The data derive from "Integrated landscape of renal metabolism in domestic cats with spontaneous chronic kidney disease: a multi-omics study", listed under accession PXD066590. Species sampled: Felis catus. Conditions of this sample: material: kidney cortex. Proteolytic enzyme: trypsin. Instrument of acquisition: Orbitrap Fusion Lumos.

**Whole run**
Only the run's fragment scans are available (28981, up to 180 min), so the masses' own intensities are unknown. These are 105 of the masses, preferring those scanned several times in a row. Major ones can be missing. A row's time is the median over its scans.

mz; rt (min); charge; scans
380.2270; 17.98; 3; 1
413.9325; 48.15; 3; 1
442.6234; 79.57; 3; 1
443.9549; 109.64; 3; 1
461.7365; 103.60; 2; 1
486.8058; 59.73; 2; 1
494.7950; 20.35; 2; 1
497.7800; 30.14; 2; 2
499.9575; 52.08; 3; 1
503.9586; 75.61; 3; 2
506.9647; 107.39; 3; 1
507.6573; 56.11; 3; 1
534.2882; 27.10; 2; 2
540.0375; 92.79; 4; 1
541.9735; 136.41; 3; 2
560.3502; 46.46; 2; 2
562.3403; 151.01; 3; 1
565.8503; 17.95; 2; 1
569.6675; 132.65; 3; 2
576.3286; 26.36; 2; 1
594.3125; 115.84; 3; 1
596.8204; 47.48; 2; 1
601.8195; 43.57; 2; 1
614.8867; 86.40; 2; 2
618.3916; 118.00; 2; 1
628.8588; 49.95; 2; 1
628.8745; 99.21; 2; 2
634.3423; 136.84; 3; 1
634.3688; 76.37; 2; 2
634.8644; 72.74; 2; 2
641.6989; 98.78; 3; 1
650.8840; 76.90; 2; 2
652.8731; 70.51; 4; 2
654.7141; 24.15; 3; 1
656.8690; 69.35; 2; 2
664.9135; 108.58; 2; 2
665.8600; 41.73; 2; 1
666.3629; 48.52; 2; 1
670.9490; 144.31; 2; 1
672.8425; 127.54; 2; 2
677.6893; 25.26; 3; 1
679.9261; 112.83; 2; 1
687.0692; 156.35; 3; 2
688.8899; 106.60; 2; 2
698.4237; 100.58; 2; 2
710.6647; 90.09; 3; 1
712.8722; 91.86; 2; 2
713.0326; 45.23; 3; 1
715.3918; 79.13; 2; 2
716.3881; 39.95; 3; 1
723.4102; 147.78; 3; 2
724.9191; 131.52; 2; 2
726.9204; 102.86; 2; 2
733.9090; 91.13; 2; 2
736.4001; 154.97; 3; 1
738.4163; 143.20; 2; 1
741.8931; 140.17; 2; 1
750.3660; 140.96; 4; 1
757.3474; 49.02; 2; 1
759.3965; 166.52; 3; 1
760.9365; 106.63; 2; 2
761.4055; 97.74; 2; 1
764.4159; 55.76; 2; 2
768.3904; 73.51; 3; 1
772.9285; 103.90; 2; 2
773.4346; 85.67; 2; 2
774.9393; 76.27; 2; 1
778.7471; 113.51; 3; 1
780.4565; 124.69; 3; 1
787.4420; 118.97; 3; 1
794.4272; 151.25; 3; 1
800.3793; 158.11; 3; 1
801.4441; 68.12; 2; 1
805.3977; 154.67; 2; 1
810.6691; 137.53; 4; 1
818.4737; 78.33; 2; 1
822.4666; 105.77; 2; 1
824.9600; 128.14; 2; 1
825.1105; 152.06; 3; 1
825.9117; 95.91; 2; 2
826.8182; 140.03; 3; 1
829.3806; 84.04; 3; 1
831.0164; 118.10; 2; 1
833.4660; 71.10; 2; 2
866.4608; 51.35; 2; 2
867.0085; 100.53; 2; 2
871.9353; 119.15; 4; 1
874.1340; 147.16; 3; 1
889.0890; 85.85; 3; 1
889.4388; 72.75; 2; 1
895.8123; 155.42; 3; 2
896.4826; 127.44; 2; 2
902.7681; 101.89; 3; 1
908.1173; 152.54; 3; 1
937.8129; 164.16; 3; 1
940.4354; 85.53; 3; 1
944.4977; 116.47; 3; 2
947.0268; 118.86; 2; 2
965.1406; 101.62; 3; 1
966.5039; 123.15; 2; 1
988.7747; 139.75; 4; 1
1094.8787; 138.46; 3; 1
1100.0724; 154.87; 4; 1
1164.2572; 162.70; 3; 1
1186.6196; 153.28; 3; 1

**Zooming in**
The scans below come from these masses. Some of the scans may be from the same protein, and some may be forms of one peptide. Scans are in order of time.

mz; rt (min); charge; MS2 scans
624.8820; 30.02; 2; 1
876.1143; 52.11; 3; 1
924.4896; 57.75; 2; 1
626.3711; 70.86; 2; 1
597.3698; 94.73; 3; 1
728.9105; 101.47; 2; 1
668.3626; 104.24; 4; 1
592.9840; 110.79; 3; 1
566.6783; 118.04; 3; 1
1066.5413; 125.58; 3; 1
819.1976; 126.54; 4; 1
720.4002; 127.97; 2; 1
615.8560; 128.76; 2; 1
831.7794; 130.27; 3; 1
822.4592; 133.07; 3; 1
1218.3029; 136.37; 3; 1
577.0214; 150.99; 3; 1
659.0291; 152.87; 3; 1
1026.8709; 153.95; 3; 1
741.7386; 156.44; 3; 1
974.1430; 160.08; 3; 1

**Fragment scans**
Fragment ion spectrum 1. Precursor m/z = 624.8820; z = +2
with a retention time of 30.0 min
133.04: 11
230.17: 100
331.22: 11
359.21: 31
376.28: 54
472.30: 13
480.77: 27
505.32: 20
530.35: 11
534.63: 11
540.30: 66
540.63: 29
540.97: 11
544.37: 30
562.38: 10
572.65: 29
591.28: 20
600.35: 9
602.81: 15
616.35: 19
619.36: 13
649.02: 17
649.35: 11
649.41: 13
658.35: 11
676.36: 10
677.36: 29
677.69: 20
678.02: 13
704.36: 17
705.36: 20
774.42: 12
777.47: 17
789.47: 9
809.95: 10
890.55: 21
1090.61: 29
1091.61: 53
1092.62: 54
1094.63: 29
Peptide call: [TMT6plex]-EIQSSVK[TMT6plex]
Certainty: 99%
From: Cytoskeleton associated protein 4 (CKAP4, A0ABI7ZVG0)
Fragment matches:
133.04: 11 <none>
230.17: 100 <whole tag>
331.22: 11 <a_1>
359.21: 31 <b_1>
376.28: 54 <y_1>
472.30: 13 <b_2>
480.77: 27 <none>
505.32: 20 <none>
530.35: 11 <none>
534.63: 11 <none>
540.30: 66 <none>
540.63: 29 <none>
540.97: 11 <none>
544.37: 30 <y_3-H2O>
562.38: 10 <y_3>
572.65: 29 <none>
591.28: 20 <none>
600.35: 9 <b_3>
602.81: 15 <none>
616.35: 19 <none>
619.36: 13 <none>
649.02: 17 <none>
649.35: 11 <none>
649.41: 13 <y_4>
658.35: 11 <none>
676.36: 10 <none>
677.36: 29 <none>
677.69: 20 <none>
678.02: 13 <none>
704.36: 17 <none>
705.36: 20 <none>
774.42: 12 <b_5>
777.47: 17 <y_5>
789.47: 9 <none>
809.95: 10 <none>
890.55: 21 <y_6>
1090.61: 29 <none>
1091.61: 53 <none>
1092.62: 54 <none>
1094.63: 29 <none>

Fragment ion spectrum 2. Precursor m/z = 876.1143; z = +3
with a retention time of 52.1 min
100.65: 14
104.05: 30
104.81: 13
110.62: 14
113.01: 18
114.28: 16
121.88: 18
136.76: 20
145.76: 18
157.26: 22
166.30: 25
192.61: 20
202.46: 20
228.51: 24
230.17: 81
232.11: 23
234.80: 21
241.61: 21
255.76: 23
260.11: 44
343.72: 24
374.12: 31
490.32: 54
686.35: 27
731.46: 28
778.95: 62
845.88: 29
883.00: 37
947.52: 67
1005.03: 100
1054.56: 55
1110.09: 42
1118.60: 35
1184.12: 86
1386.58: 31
Peptide call: not identified

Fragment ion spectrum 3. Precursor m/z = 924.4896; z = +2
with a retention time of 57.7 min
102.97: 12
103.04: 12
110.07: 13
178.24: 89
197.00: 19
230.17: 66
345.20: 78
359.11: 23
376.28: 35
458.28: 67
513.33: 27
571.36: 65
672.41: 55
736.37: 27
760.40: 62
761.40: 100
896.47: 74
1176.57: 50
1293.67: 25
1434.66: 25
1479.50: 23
Peptide call: [TMT6plex]-DLLTPC[Carbamidomethyl]YNEHK[TMT6plex]
Certainty: 99%
From: Beta-hexosaminidase subunit beta (HEXB, P49614)
Fragment matches:
102.97: 12 <none>
103.04: 12 <none>
110.07: 13 <imm H>
178.24: 89 <none>
197.00: 19 <none>
230.17: 66 <whole tag>
345.20: 78 <b_1>
359.11: 23 <none>
376.28: 35 <y_1>
458.28: 67 <b_2>
513.33: 27 <y_2>
571.36: 65 <b_3>
672.41: 55 <b_4>
736.37: 27 <none>
760.40: 62 <none>
761.40: 100 <none>
896.47: 74 <none>
1176.57: 50 <y_7>
1293.67: 25 <none>
1434.66: 25 <none>
1479.50: 23 <none>

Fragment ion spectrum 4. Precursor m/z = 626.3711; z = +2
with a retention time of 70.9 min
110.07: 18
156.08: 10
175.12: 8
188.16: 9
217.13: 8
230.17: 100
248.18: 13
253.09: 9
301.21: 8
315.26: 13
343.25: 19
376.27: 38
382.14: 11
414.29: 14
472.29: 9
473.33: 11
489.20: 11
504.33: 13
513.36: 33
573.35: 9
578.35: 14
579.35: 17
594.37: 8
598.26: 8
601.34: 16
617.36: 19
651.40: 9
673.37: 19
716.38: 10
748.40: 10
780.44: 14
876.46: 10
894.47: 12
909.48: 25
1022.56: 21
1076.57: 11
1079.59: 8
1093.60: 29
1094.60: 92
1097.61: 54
Peptide call: unidentified

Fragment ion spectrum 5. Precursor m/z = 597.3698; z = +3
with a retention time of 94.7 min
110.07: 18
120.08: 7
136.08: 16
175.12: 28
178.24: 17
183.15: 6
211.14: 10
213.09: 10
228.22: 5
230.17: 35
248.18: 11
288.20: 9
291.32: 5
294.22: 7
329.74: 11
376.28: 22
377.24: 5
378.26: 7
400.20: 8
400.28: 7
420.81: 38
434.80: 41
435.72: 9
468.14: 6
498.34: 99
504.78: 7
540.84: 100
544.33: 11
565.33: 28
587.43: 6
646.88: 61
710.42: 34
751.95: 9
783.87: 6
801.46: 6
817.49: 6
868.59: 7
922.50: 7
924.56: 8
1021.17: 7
Peptide call: [TMT6plex]-K[TMT6plex]APLPDPDPLLR
Certainty: 99%
From: Pro-interleukin-16 (IL16, A0ABI7ZW72)
Fragment matches:
110.07: 18 <none>
120.08: 7 <none>
136.08: 16 <none>
175.12: 28 <y_1>
178.24: 17 <none>
183.15: 6 <int PL-CO>
211.14: 10 <int PL>
213.09: 10 <int PD>
228.22: 5 <none>
230.17: 35 <whole tag>
248.18: 11 <none>
288.20: 9 <y_2>
291.32: 5 <none>
294.22: 7 <b_1²⁺>
329.74: 11 <b_2²⁺>
376.28: 22 <none>
377.24: 5 <none>
378.26: 7 <b_3²⁺>
400.20: 8 <none>
400.28: 7 <none>
420.81: 38 <none>
434.80: 41 <b_4²⁺>
435.72: 9 <none>
468.14: 6 <none>
498.34: 99 <y_4>
504.78: 7 <none>
540.84: 100 <b_6²⁺>
544.33: 11 <none>
565.33: 28 <none>
587.43: 6 <b_1>
646.88: 61 <b_8²⁺>
710.42: 34 <y_6>
751.95: 9 <b_10²⁺>
783.87: 6 <none>
801.46: 6 <none>
817.49: 6 <none>
868.59: 7 <b_4>
922.50: 7 <y_8>
924.56: 8 <none>
1021.17: 7 <none>

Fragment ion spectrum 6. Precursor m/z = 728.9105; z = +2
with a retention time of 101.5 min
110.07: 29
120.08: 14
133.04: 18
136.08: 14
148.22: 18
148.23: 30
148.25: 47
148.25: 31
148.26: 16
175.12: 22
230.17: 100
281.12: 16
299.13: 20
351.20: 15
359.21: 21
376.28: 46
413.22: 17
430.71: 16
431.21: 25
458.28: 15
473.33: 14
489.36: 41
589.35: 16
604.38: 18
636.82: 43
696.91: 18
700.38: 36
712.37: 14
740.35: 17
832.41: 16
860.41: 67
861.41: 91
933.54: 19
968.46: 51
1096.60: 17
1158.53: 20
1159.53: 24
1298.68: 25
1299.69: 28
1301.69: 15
Peptide call: [TMT6plex]-MYSEIDIK[TMT6plex]
Certainty: 99%
From: 116 kDa U5 small nuclear ribonucleoprotein component (EFTUD2, A0ABI7WSW4)
Fragment matches:
110.07: 29 <none>
120.08: 14 <none>
133.04: 18 <none>
136.08: 14 <imm Y>
148.22: 18 <none>
148.23: 30 <none>
148.25: 47 <none>
148.25: 31 <none>
148.26: 16 <none>
175.12: 22 <none>
230.17: 100 <whole tag>
281.12: 16 <none>
299.13: 20 <none>
351.20: 15 <none>
359.21: 21 <none>
376.28: 46 <y_1>
413.22: 17 <none>
430.71: 16 <none>
431.21: 25 <none>
458.28: 15 <none>
473.33: 14 <none>
489.36: 41 <y_2>
589.35: 16 <none>
604.38: 18 <y_3>
636.82: 43 <none>
696.91: 18 <none>
700.38: 36 <none>
712.37: 14 <none>
740.35: 17 <b_4>
832.41: 16 <none>
860.41: 67 <none>
861.41: 91 <none>
933.54: 19 <y_6>
968.46: 51 <b_6>
1096.60: 17 <y_7>
1158.53: 20 <none>
1159.53: 24 <none>
1298.68: 25 <none>
1299.69: 28 <none>
1301.69: 15 <none>

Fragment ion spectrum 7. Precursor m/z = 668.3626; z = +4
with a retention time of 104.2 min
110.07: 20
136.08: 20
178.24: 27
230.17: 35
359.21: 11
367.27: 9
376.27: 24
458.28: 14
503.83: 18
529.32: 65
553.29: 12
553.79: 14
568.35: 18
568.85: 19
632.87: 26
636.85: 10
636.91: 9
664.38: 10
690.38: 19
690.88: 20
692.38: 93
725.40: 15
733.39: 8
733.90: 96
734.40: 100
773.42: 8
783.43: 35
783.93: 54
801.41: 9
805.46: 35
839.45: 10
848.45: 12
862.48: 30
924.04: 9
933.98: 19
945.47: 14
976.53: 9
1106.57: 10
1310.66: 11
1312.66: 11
Peptide call: [TMT6plex]-EVAYLGNEVSDEEC[Carbamidomethyl]LK[TMT6plex]K[TMT6plex]
Certainty: 99%
From: N-acylneuraminate cytidylyltransferase (CMAS, A0ABI7YXC5)
Fragment matches:
110.07: 20 <none>
136.08: 20 <imm Y>
178.24: 27 <none>
230.17: 35 <whole tag>
359.21: 11 <b_1>
367.27: 9 <y_2²⁺>
376.27: 24 <y_1>
458.28: 14 <b_2>
503.83: 18 <y_4²⁺>
529.32: 65 <b_3>
553.29: 12 <none>
553.79: 14 <none>
568.35: 18 <y_5²⁺>
568.85: 19 <y_5²⁺ iso1>
632.87: 26 <y_6²⁺>
636.85: 10 <none>
636.91: 9 <none>
664.38: 10 <none>
690.38: 19 <y_7²⁺>
690.88: 20 <y_7²⁺ iso1>
692.38: 93 <b_4>
725.40: 15 <none>
733.39: 8 <none>
733.90: 96 <y_8²⁺>
734.40: 100 <y_8²⁺ iso1>
773.42: 8 <none>
783.43: 35 <y_9²⁺>
783.93: 54 <y_9²⁺ iso1>
801.41: 9 <none>
805.46: 35 <b_5>
839.45: 10 <none>
848.45: 12 <none>
862.48: 30 <b_6>
924.04: 9 <none>
933.98: 19 <none>
945.47: 14 <none>
976.53: 9 <b_7>
1106.57: 10 <none>
1310.66: 11 <none>
1312.66: 11 <none>

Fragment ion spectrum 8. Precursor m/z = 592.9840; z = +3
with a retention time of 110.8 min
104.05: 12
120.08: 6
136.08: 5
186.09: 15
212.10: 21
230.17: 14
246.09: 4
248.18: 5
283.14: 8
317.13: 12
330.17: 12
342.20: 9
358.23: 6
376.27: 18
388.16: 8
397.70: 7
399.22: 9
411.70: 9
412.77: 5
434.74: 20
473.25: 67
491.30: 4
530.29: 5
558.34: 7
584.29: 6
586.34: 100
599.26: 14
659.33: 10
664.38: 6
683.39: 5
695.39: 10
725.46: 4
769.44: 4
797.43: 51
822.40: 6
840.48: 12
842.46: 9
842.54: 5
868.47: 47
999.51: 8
Peptide call: [TMT6plex]-YHEYIFGFDK[TMT6plex]
Certainty: 99%
From: Beta-hexosaminidase subunit beta (HEXB, P49614)
Fragment matches:
104.05: 12 <none>
120.08: 6 <imm F>
136.08: 5 <imm Y>
186.09: 15 <none>
212.10: 21 <none>
230.17: 14 <whole tag>
246.09: 4 <none>
248.18: 5 <none>
283.14: 8 <none>
317.13: 12 <none>
330.17: 12 <b_3²⁺>
342.20: 9 <none>
358.23: 6 <none>
376.27: 18 <y_1>
388.16: 8 <none>
397.70: 7 <none>
399.22: 9 <none>
411.70: 9 <b_4²⁺>
412.77: 5 <none>
434.74: 20 <none>
473.25: 67 <none>
491.30: 4 <y_2>
530.29: 5 <b_2>
558.34: 7 <none>
584.29: 6 <none>
586.34: 100 <none>
599.26: 14 <none>
659.33: 10 <b_3>
664.38: 6 <none>
683.39: 5 <none>
695.39: 10 <y_4>
725.46: 4 <none>
769.44: 4 <none>
797.43: 51 <none>
822.40: 6 <b_4>
840.48: 12 <none>
842.46: 9 <y_5>
842.54: 5 <none>
868.47: 47 <none>
999.51: 8 <none>

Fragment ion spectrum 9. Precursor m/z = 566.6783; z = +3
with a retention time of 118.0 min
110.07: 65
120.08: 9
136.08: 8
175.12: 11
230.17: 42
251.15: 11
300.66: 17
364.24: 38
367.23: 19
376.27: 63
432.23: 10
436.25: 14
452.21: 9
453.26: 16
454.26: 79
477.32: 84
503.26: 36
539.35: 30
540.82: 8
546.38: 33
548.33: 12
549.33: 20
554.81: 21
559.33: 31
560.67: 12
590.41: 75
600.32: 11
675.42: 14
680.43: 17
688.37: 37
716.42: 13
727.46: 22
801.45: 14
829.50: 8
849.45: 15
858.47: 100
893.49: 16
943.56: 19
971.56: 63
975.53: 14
Peptide call: [TMT6plex]-TLDELGIHLTK[TMT6plex]
Certainty: 99%
From: 116 kDa U5 small nuclear ribonucleoprotein component (EFTUD2, A0ABI7WSW4)
Fragment matches:
110.07: 65 <imm H>
120.08: 9 <none>
136.08: 8 <none>
175.12: 11 <none>
230.17: 42 <whole tag>
251.15: 11 <int IH>
300.66: 17 <none>
364.24: 38 <y_4²⁺>
367.23: 19 <none>
376.27: 63 <y_1>
432.23: 10 <none>
436.25: 14 <none>
452.21: 9 <none>
453.26: 16 <none>
454.26: 79 <none>
477.32: 84 <y_2>
503.26: 36 <none>
539.35: 30 <none>
540.82: 8 <none>
546.38: 33 <none>
548.33: 12 <none>
549.33: 20 <none>
554.81: 21 <b_8²⁺>
559.33: 31 <b_3>
560.67: 12 <precursor-H2O³⁺>
590.41: 75 <y_3>
600.32: 11 <none>
675.42: 14 <none>
680.43: 17 <none>
688.37: 37 <b_4>
716.42: 13 <none>
727.46: 22 <y_4>
801.45: 14 <b_5>
829.50: 8 <none>
849.45: 15 <none>
858.47: 100 <b_6>
893.49: 16 <none>
943.56: 19 <a_7>
971.56: 63 <b_7>
975.53: 14 <none>

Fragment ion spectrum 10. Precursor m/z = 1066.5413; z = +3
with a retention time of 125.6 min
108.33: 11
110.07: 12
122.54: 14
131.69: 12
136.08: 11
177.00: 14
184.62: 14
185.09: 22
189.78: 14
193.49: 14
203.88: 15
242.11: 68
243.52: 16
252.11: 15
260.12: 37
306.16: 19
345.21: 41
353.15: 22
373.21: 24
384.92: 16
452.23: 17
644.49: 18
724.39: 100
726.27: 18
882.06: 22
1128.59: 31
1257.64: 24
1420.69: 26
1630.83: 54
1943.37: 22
Peptide call: no reliable match

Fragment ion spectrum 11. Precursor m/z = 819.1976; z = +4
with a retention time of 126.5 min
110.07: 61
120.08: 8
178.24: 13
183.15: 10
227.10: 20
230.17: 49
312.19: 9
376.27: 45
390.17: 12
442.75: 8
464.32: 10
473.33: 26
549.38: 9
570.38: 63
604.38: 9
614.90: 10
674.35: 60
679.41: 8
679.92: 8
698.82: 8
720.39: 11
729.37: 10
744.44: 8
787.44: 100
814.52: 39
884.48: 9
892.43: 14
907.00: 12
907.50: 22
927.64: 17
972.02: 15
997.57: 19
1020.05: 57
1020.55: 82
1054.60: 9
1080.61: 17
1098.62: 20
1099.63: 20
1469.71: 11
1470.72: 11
Peptide call: [TMT6plex]-ESVELPLTHPEYYEEMGIK[TMT6plex]PPK[TMT6plex]
Certainty: 99%
From: AAA+ ATPase domain-containing protein (PSMC1, A0ABI7X944)
Fragment matches:
110.07: 61 <imm H>
120.08: 8 <none>
178.24: 13 <none>
183.15: 10 <none>
227.10: 20 <int PE>
230.17: 49 <whole tag>
312.19: 9 <int PLT>
376.27: 45 <y_1>
390.17: 12 <int PEY>
442.75: 8 <none>
464.32: 10 <y_4²⁺>
473.33: 26 <y_2>
549.38: 9 <y_6²⁺>
570.38: 63 <y_3>
604.38: 9 <none>
614.90: 10 <y_7²⁺>
674.35: 60 <b_4>
679.41: 8 <y_8²⁺>
679.92: 8 <y_8²⁺ iso1>
698.82: 8 <none>
720.39: 11 <none>
729.37: 10 <none>
744.44: 8 <none>
787.44: 100 <b_5>
814.52: 39 <none>
884.48: 9 <none>
892.43: 14 <none>
907.00: 12 <y_11²⁺>
907.50: 22 <y_11²⁺ iso1>
927.64: 17 <y_4>
972.02: 15 <none>
997.57: 19 <b_7>
1020.05: 57 <y_13²⁺>
1020.55: 82 <y_13²⁺ iso1>
1054.60: 9 <none>
1080.61: 17 <b_8-H2O>
1098.62: 20 <b_8>
1099.63: 20 <b_8 iso1>
1469.71: 11 <none>
1470.72: 11 <none>

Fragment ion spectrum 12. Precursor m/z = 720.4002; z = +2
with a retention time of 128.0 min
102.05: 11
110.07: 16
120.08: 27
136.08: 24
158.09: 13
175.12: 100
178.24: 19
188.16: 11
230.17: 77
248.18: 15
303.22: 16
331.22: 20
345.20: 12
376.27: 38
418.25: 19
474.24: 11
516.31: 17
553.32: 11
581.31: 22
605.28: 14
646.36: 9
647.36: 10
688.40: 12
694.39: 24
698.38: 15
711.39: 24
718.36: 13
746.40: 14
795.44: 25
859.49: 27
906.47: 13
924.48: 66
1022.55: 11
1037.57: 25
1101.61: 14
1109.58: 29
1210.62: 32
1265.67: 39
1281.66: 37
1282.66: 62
Peptide call: [TMT6plex]-TSYLTELIDR
Certainty: 99%
From: non-specific serine/threonine protein kinase (STK24, A0ABI7YMS3)
Fragment matches:
102.05: 11 <imm E>
110.07: 16 <none>
120.08: 27 <none>
136.08: 24 <imm Y>
158.09: 13 <y_1-NH3>
175.12: 100 <y_1>
178.24: 19 <none>
188.16: 11 <none>
230.17: 77 <whole tag>
248.18: 15 <none>
303.22: 16 <a_1>
331.22: 20 <b_1>
345.20: 12 <none>
376.27: 38 <none>
418.25: 19 <b_2>
474.24: 11 <none>
516.31: 17 <y_4>
553.32: 11 <a_3>
581.31: 22 <b_3>
605.28: 14 <none>
646.36: 9 <none>
647.36: 10 <none>
688.40: 12 <none>
694.39: 24 <b_4>
698.38: 15 <none>
711.39: 24 <precursor-H2O²⁺>
718.36: 13 <none>
746.40: 14 <y_6>
795.44: 25 <b_5>
859.49: 27 <y_7>
906.47: 13 <b_6-H2O>
924.48: 66 <b_6>
1022.55: 11 <y_8>
1037.57: 25 <b_7>
1101.61: 14 <none>
1109.58: 29 <y_9>
1210.62: 32 <none>
1265.67: 39 <b_9>
1281.66: 37 <none>
1282.66: 62 <none>

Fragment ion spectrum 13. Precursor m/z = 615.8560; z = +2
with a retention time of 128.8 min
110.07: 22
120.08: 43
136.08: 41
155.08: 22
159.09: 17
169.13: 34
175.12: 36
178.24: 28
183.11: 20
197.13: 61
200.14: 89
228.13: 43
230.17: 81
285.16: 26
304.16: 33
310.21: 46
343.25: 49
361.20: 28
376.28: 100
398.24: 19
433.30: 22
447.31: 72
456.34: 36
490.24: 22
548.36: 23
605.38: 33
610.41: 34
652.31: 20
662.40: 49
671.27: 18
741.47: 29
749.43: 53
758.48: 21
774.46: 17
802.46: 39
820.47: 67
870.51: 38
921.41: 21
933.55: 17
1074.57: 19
Peptide call: [TMT6plex]-LAVLDEWR
Certainty: 90%
From: N-acylneuraminate cytidylyltransferase (CMAS, A0ABI7YXC5)
Fragment matches:
110.07: 22 <none>
120.08: 43 <none>
136.08: 41 <none>
155.08: 22 <none>
159.09: 17 <imm W>
169.13: 34 <none>
175.12: 36 <y_1>
178.24: 28 <none>
183.11: 20 <none>
197.13: 61 <none>
200.14: 89 <none>
228.13: 43 <none>
230.17: 81 <whole tag>
285.16: 26 <none>
304.16: 33 <none>
310.21: 46 <none>
343.25: 49 <b_1>
361.20: 28 <y_2>
376.28: 100 <none>
398.24: 19 <none>
433.30: 22 <none>
447.31: 72 <none>
456.34: 36 <none>
490.24: 22 <y_3>
548.36: 23 <none>
605.38: 33 <none>
610.41: 34 <none>
652.31: 20 <none>
662.40: 49 <none>
671.27: 18 <none>
741.47: 29 <b_5>
749.43: 53 <none>
758.48: 21 <none>
774.46: 17 <none>
802.46: 39 <none>
820.47: 67 <none>
870.51: 38 <b_6>
921.41: 21 <none>
933.55: 17 <none>
1074.57: 19 <none>

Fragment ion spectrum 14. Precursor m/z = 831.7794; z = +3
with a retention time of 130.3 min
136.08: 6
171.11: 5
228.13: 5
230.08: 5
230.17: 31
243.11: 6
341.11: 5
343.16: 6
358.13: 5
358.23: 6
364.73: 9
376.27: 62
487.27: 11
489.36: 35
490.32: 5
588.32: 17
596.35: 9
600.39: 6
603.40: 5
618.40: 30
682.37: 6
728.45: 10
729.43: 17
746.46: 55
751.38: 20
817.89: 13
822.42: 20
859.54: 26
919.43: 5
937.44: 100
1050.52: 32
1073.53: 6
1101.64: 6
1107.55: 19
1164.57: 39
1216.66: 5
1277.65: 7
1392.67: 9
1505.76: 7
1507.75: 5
Peptide call: [TMT6plex]-QETYADIGGLDNQIQEIK[TMT6plex]
Certainty: 99%
From: AAA+ ATPase domain-containing protein (PSMC1, A0ABI7X944)
Fragment matches:
136.08: 6 <imm Y>
171.11: 5 <int IG>
228.13: 5 <int IGG>
230.08: 5 <int DN>
230.17: 31 <whole tag>
243.11: 6 <int NQ>
341.11: 5 <none>
343.16: 6 <int LDN>
358.13: 5 <int DNQ>
358.23: 6 <b_1>
364.73: 9 <y_4-H2O²⁺>
376.27: 62 <y_1>
487.27: 11 <b_2>
489.36: 35 <y_2>
490.32: 5 <none>
588.32: 17 <b_3>
596.35: 9 <none>
600.39: 6 <y_3-H2O>
603.40: 5 <none>
618.40: 30 <y_3>
682.37: 6 <none>
728.45: 10 <y_4-H2O>
729.43: 17 <y_4-NH3>
746.46: 55 <y_4>
751.38: 20 <b_4>
817.89: 13 <none>
822.42: 20 <b_5>
859.54: 26 <y_5>
919.43: 5 <b_6-H2O>
937.44: 100 <b_6>
1050.52: 32 <b_7>
1073.53: 6 <none>
1101.64: 6 <y_7>
1107.55: 19 <b_8>
1164.57: 39 <b_9>
1216.66: 5 <y_8>
1277.65: 7 <b_10>
1392.67: 9 <b_11>
1505.76: 7 <none>
1507.75: 5 <none>

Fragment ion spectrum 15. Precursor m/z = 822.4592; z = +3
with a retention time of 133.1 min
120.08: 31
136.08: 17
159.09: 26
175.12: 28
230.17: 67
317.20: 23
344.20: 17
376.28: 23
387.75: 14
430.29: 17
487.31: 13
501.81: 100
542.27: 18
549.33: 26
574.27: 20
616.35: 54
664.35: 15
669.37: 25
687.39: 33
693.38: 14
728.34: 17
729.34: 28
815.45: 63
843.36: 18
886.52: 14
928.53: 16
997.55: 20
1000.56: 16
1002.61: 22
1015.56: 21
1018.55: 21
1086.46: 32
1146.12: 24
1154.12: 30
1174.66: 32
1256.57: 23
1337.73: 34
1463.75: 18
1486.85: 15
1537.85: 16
Peptide call: [TMT6plex]-SLGEAQLSLYGDVEELK[TMT6plex]R
Certainty: 99%
From: Cytoskeleton associated protein 4 (CKAP4, A0ABI7ZVG0)
Fragment matches:
120.08: 31 <none>
136.08: 17 <imm Y>
159.09: 26 <none>
175.12: 28 <y_1>
230.17: 67 <whole tag>
317.20: 23 <b_1>
344.20: 17 <none>
376.28: 23 <none>
387.75: 14 <y_4²⁺>
430.29: 17 <b_2>
487.31: 13 <b_3>
501.81: 100 <y_6²⁺>
542.27: 18 <none>
549.33: 26 <none>
574.27: 20 <none>
616.35: 54 <b_4>
664.35: 15 <none>
669.37: 25 <y_9²⁺>
687.39: 33 <b_5>
693.38: 14 <none>
728.34: 17 <none>
729.34: 28 <none>
815.45: 63 <b_6>
843.36: 18 <none>
886.52: 14 <y_5-NH3>
928.53: 16 <b_7>
997.55: 20 <b_8-H2O>
1000.56: 16 <none>
1002.61: 22 <y_6>
1015.56: 21 <b_8>
1018.55: 21 <y_16²⁺>
1086.46: 32 <none>
1146.12: 24 <none>
1154.12: 30 <none>
1174.66: 32 <y_8>
1256.57: 23 <none>
1337.73: 34 <y_9>
1463.75: 18 <b_12>
1486.85: 15 <none>
1537.85: 16 <y_11>

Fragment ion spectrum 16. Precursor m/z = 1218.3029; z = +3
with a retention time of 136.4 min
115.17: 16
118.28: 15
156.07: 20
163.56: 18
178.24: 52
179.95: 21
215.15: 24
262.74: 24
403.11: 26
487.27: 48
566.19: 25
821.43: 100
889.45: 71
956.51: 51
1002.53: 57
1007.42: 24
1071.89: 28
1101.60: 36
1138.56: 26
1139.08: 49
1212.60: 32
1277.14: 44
Peptide call: [TMT6plex]-QEPQPQRPPPAADVVASYDYLVIGGGSGGLASAR
Certainty: 60%
From: Glutathione-disulfide reductase (A0ABI7YTM7), if the peptide is right
Fragment matches:
115.17: 16 <none>
118.28: 15 <none>
156.07: 20 <none>
163.56: 18 <none>
178.24: 52 <none>
179.95: 21 <none>
215.15: 24 <none>
262.74: 24 <none>
403.11: 26 <none>
487.27: 48 <b_2>
566.19: 25 <none>
821.43: 100 <b_13²⁺>
889.45: 71 <y_11>
956.51: 51 <none>
1002.53: 57 <y_12>
1007.42: 24 <none>
1071.89: 28 <none>
1101.60: 36 <y_13>
1138.56: 26 <b_19²⁺>
1139.08: 49 <none>
1212.60: 32 <none>
1277.14: 44 <none>

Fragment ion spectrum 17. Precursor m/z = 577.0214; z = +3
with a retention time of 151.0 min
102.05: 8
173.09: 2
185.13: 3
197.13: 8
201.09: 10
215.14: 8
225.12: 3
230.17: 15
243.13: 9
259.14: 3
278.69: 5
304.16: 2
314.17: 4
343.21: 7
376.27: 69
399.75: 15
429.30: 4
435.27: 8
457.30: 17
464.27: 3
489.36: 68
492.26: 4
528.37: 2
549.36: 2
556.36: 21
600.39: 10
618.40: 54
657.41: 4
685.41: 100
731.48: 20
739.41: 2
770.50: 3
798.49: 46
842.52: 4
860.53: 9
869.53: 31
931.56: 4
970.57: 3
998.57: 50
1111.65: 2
Peptide call: [TMT6plex]-NLVELAELELK[TMT6plex]
Certainty: 99%
From: PX domain-containing protein (SNX6, A0ABI7X929)
Fragment matches:
102.05: 8 <imm E>
173.09: 2 <int AE-CO>
185.13: 3 <int LA>
197.13: 8 <none>
201.09: 10 <int AE>
215.14: 8 <int EL-CO>
225.12: 3 <int EL-H2O>
230.17: 15 <whole tag>
243.13: 9 <int EL>
259.14: 3 <none>
278.69: 5 <none>
304.16: 2 <none>
314.17: 4 <int ELA>
343.21: 7 <none>
376.27: 69 <y_1>
399.75: 15 <none>
429.30: 4 <a_2>
435.27: 8 <none>
457.30: 17 <b_2>
464.27: 3 <none>
489.36: 68 <y_2>
492.26: 4 <none>
528.37: 2 <a_3>
549.36: 2 <none>
556.36: 21 <b_3>
600.39: 10 <y_3-H2O>
618.40: 54 <y_3>
657.41: 4 <a_4>
685.41: 100 <b_4>
731.48: 20 <y_4>
739.41: 2 <none>
770.50: 3 <a_5>
798.49: 46 <b_5>
842.52: 4 <y_5-H2O>
860.53: 9 <y_5>
869.53: 31 <b_6>
931.56: 4 <y_6>
970.57: 3 <a_7>
998.57: 50 <b_7>
1111.65: 2 <b_8>

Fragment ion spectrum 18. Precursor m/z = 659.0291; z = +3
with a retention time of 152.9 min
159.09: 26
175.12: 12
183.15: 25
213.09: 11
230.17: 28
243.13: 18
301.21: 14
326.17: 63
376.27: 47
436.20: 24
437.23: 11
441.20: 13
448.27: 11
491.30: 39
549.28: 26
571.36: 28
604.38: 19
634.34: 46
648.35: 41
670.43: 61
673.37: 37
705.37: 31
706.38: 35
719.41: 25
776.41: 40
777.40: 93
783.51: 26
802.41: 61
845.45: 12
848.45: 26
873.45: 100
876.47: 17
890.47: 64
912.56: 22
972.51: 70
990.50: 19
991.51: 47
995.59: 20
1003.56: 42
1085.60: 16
Peptide call: [TMT6plex]-GLGTDEAVIIEVLC[Carbamidomethyl]TR
Certainty: 99%
From: Annexin (ANXA13, A0ABI7YC11)
Fragment matches:
159.09: 26 <none>
175.12: 12 <y_1>
183.15: 25 <none>
213.09: 11 <none>
230.17: 28 <whole tag>
243.13: 18 <int IE>
301.21: 14 <none>
326.17: 63 <none>
376.27: 47 <none>
436.20: 24 <y_3>
437.23: 11 <y_7-NH3²⁺>
441.20: 13 <none>
448.27: 11 <none>
491.30: 39 <none>
549.28: 26 <y_4>
571.36: 28 <none>
604.38: 19 <none>
634.34: 46 <none>
648.35: 41 <y_5>
670.43: 61 <none>
673.37: 37 <b_5>
705.37: 31 <none>
706.38: 35 <none>
719.41: 25 <none>
776.41: 40 <none>
777.40: 93 <none>
783.51: 26 <none>
802.41: 61 <b_6>
845.45: 12 <a_7>
848.45: 26 <none>
873.45: 100 <b_7>
876.47: 17 <none>
890.47: 64 <y_7>
912.56: 22 <none>
972.51: 70 <b_8>
990.50: 19 <none>
991.51: 47 <none>
995.59: 20 <none>
1003.56: 42 <y_8>
1085.60: 16 <b_9>

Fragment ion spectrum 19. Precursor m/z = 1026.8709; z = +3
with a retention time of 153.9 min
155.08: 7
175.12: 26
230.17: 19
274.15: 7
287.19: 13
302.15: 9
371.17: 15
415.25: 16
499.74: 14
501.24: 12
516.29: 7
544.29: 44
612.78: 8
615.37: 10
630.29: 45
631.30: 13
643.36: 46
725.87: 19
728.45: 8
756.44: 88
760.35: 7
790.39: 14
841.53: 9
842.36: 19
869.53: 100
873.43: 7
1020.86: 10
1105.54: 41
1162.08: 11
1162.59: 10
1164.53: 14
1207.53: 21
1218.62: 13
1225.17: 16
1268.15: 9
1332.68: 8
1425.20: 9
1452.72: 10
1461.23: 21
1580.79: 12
Peptide call: [TMT6plex]-GQEVLIPGFSIEELLPERPDEYYR
Certainty: 99%
From: Carbonic anhydrase (CA12, A0ABI7ZJ38)
Fragment matches:
155.08: 7 <int PG>
175.12: 26 <y_1>
230.17: 19 <whole tag>
274.15: 7 <none>
287.19: 13 <b_1>
302.15: 9 <int PGF>
371.17: 15 <none>
415.25: 16 <b_2>
499.74: 14 <y_7²⁺>
501.24: 12 <y_3>
516.29: 7 <a_3>
544.29: 44 <b_3>
612.78: 8 <y_9²⁺>
615.37: 10 <a_4>
630.29: 45 <y_4>
631.30: 13 <none>
643.36: 46 <b_4>
725.87: 19 <y_11²⁺>
728.45: 8 <a_5>
756.44: 88 <b_5>
760.35: 7 <none>
790.39: 14 <y_12²⁺>
841.53: 9 <a_6>
842.36: 19 <y_6>
869.53: 100 <b_6>
873.43: 7 <none>
1020.86: 10 <precursor-H2O³⁺>
1105.54: 41 <y_18²⁺>
1162.08: 11 <y_19²⁺>
1162.59: 10 <none>
1164.53: 14 <none>
1207.53: 21 <y_9-NH3>
1218.62: 13 <y_20²⁺>
1225.17: 16 <b_20²⁺>
1268.15: 9 <y_21²⁺>
1332.68: 8 <y_22²⁺>
1425.20: 9 <none>
1452.72: 10 <none>
1461.23: 21 <none>
1580.79: 12 <none>

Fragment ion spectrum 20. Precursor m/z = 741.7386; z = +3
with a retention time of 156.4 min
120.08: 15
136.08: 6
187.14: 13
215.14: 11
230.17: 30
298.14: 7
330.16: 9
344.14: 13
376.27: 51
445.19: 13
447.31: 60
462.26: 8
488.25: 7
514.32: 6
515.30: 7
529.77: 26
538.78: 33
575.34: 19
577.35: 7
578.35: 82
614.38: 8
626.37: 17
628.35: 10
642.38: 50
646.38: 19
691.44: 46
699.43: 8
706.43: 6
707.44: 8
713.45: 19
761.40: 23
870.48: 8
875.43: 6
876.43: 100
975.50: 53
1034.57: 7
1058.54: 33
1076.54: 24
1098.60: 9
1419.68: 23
Peptide call: [TMT6plex]-MTLADDVTLDDLIMAK[TMT6plex]
Certainty: 99%
From: AAA+ ATPase domain-containing protein (PSMC1, A0ABI7X944)
Fragment matches:
120.08: 15 <none>
136.08: 6 <none>
187.14: 13 <int TL-CO>
215.14: 11 <int TL>
230.17: 30 <whole tag>
298.14: 7 <none>
330.16: 9 <int TLD>
344.14: 13 <int LDD>
376.27: 51 <y_1>
445.19: 13 <int TLDD>
447.31: 60 <y_2>
462.26: 8 <b_2>
488.25: 7 <none>
514.32: 6 <none>
515.30: 7 <none>
529.77: 26 <none>
538.78: 33 <none>
575.34: 19 <b_3>
577.35: 7 <none>
578.35: 82 <y_3>
614.38: 8 <none>
626.37: 17 <none>
628.35: 10 <none>
642.38: 50 <none>
646.38: 19 <b_4>
691.44: 46 <y_4>
699.43: 8 <none>
706.43: 6 <none>
707.44: 8 <none>
713.45: 19 <none>
761.40: 23 <b_5>
870.48: 8 <none>
875.43: 6 <none>
876.43: 100 <b_6>
975.50: 53 <b_7>
1034.57: 7 <y_7>
1058.54: 33 <b_8-H2O>
1076.54: 24 <b_8>
1098.60: 9 <none>
1419.68: 23 <b_11>

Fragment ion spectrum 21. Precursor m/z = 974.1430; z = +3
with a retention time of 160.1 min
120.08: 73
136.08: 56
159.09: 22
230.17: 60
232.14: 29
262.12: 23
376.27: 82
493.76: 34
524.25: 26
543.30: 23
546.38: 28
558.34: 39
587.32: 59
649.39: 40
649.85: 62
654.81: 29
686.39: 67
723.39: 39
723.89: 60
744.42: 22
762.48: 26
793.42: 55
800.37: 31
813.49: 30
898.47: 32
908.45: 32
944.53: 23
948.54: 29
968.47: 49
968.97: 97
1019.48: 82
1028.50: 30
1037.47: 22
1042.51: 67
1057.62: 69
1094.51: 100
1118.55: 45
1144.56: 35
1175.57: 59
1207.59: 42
Peptide call: [TMT6plex]-TLNWC[Carbamidomethyl]DVGYNFLIGEDGLVYEGR with an M+1 precursor
Certainty: 98%
From: Peptidoglycan-recognition protein (PGLYRP1, A0ABI8A6V3)
Fragment matches:
120.08: 73 <imm F>
136.08: 56 <imm Y>
159.09: 22 <imm W>
230.17: 60 <whole tag>
232.14: 29 <y_2>
262.12: 23 <none>
376.27: 82 <none>
493.76: 34 <none>
524.25: 26 <y_4>
543.30: 23 <none>
546.38: 28 <none>
558.34: 39 <b_3>
587.32: 59 <none>
649.39: 40 <none>
649.85: 62 <none>
654.81: 29 <none>
686.39: 67 <none>
723.39: 39 <none>
723.89: 60 <none>
744.42: 22 <b_4>
762.48: 26 <none>
793.42: 55 <y_7>
800.37: 31 <none>
813.49: 30 <none>
898.47: 32 <none>
908.45: 32 <y_8>
944.53: 23 <none>
948.54: 29 <none>
968.47: 49 <none>
968.97: 97 <none>
1019.48: 82 <b_6>
1028.50: 30 <none>
1037.47: 22 <y_9>
1042.51: 67 <none>
1057.62: 69 <none>
1094.51: 100 <y_10>
1118.55: 45 <b_7>
1144.56: 35 <none>
1175.57: 59 <b_8>
1207.59: 42 <y_11>

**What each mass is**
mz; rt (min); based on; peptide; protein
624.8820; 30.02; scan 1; [TMT6plex]-EIQSSVK[TMT6plex]; CKAP4
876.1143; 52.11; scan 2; not assigned; -
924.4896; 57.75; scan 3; [TMT6plex]-DLLTPC[Carbamidomethyl]YNEHK[TMT6plex]; HEXB
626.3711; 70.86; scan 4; not assigned; -
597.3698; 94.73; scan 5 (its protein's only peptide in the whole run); [TMT6plex]-K[TMT6plex]APLPDPDPLLR; IL16 (rests on one peptide)
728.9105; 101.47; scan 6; [TMT6plex]-MYSEIDIK[TMT6plex]; EFTUD2
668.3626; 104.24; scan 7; [TMT6plex]-EVAYLGNEVSDEEC[Carbamidomethyl]LK[TMT6plex]K[TMT6plex]; CMAS
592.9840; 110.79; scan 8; [TMT6plex]-YHEYIFGFDK[TMT6plex]; HEXB
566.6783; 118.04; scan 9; [TMT6plex]-TLDELGIHLTK[TMT6plex]; EFTUD2
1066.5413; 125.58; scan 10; not assigned; -
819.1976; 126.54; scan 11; [TMT6plex]-ESVELPLTHPEYYEEMGIK[TMT6plex]PPK[TMT6plex]; PSMC1
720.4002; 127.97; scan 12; [TMT6plex]-TSYLTELIDR; STK24
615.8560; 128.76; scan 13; [TMT6plex]-LAVLDEWR; CMAS
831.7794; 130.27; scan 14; [TMT6plex]-QETYADIGGLDNQIQEIK[TMT6plex]; PSMC1
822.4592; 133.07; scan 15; [TMT6plex]-SLGEAQLSLYGDVEELK[TMT6plex]R; CKAP4
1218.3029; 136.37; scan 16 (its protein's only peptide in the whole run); [TMT6plex]-QEPQPQRPPPAADVVASYDYLVIGGGSGGLASAR (uncertain); Glutathione-disulfide reductase (A0ABI7YTM7), if the peptide is right (rests on one peptide)
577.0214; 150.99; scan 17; [TMT6plex]-NLVELAELELK[TMT6plex]; SNX6
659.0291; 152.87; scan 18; [TMT6plex]-GLGTDEAVIIEVLC[Carbamidomethyl]TR; ANXA13
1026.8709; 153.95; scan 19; [TMT6plex]-GQEVLIPGFSIEELLPERPDEYYR; CA12
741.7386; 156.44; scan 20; [TMT6plex]-MTLADDVTLDDLIMAK[TMT6plex]; PSMC1
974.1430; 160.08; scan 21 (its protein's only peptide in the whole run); [TMT6plex]-TLNWC[Carbamidomethyl]DVGYNFLIGEDGLVYEGR with an M+1 precursor; PGLYRP1 (rests on one peptide)

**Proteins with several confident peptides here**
- Scans 1 and 15: 2 peptides of Cytoskeleton associated protein 4 (CKAP4, A0ABI7ZVG0). These scans cover residues 280-286 and 458-475 of its 586 residues.
- Scans 3 and 8: 2 peptides of Beta-hexosaminidase subunit beta (HEXB, P49614). These scans cover residues 75-84 and 278-288 of its 531 residues.
- Scans 6 and 9: 2 peptides of 116 kDa U5 small nuclear ribonucleoprotein component (EFTUD2, A0ABI7WSW4). These scans cover residues 404-414 and 656-663 of its 981 residues.
- Scans 7 and 13: 2 peptides of N-acylneuraminate cytidylyltransferase (CMAS, A0ABI7YXC5). These scans cover residues 351-358 and 367-383 of its 434 residues.
- Scans 11, 14 and 20: 3 peptides of AAA+ ATPase domain-containing protein (PSMC1, A0ABI7X944). These scans cover residues 191-230 and 382-397 of its 450 residues.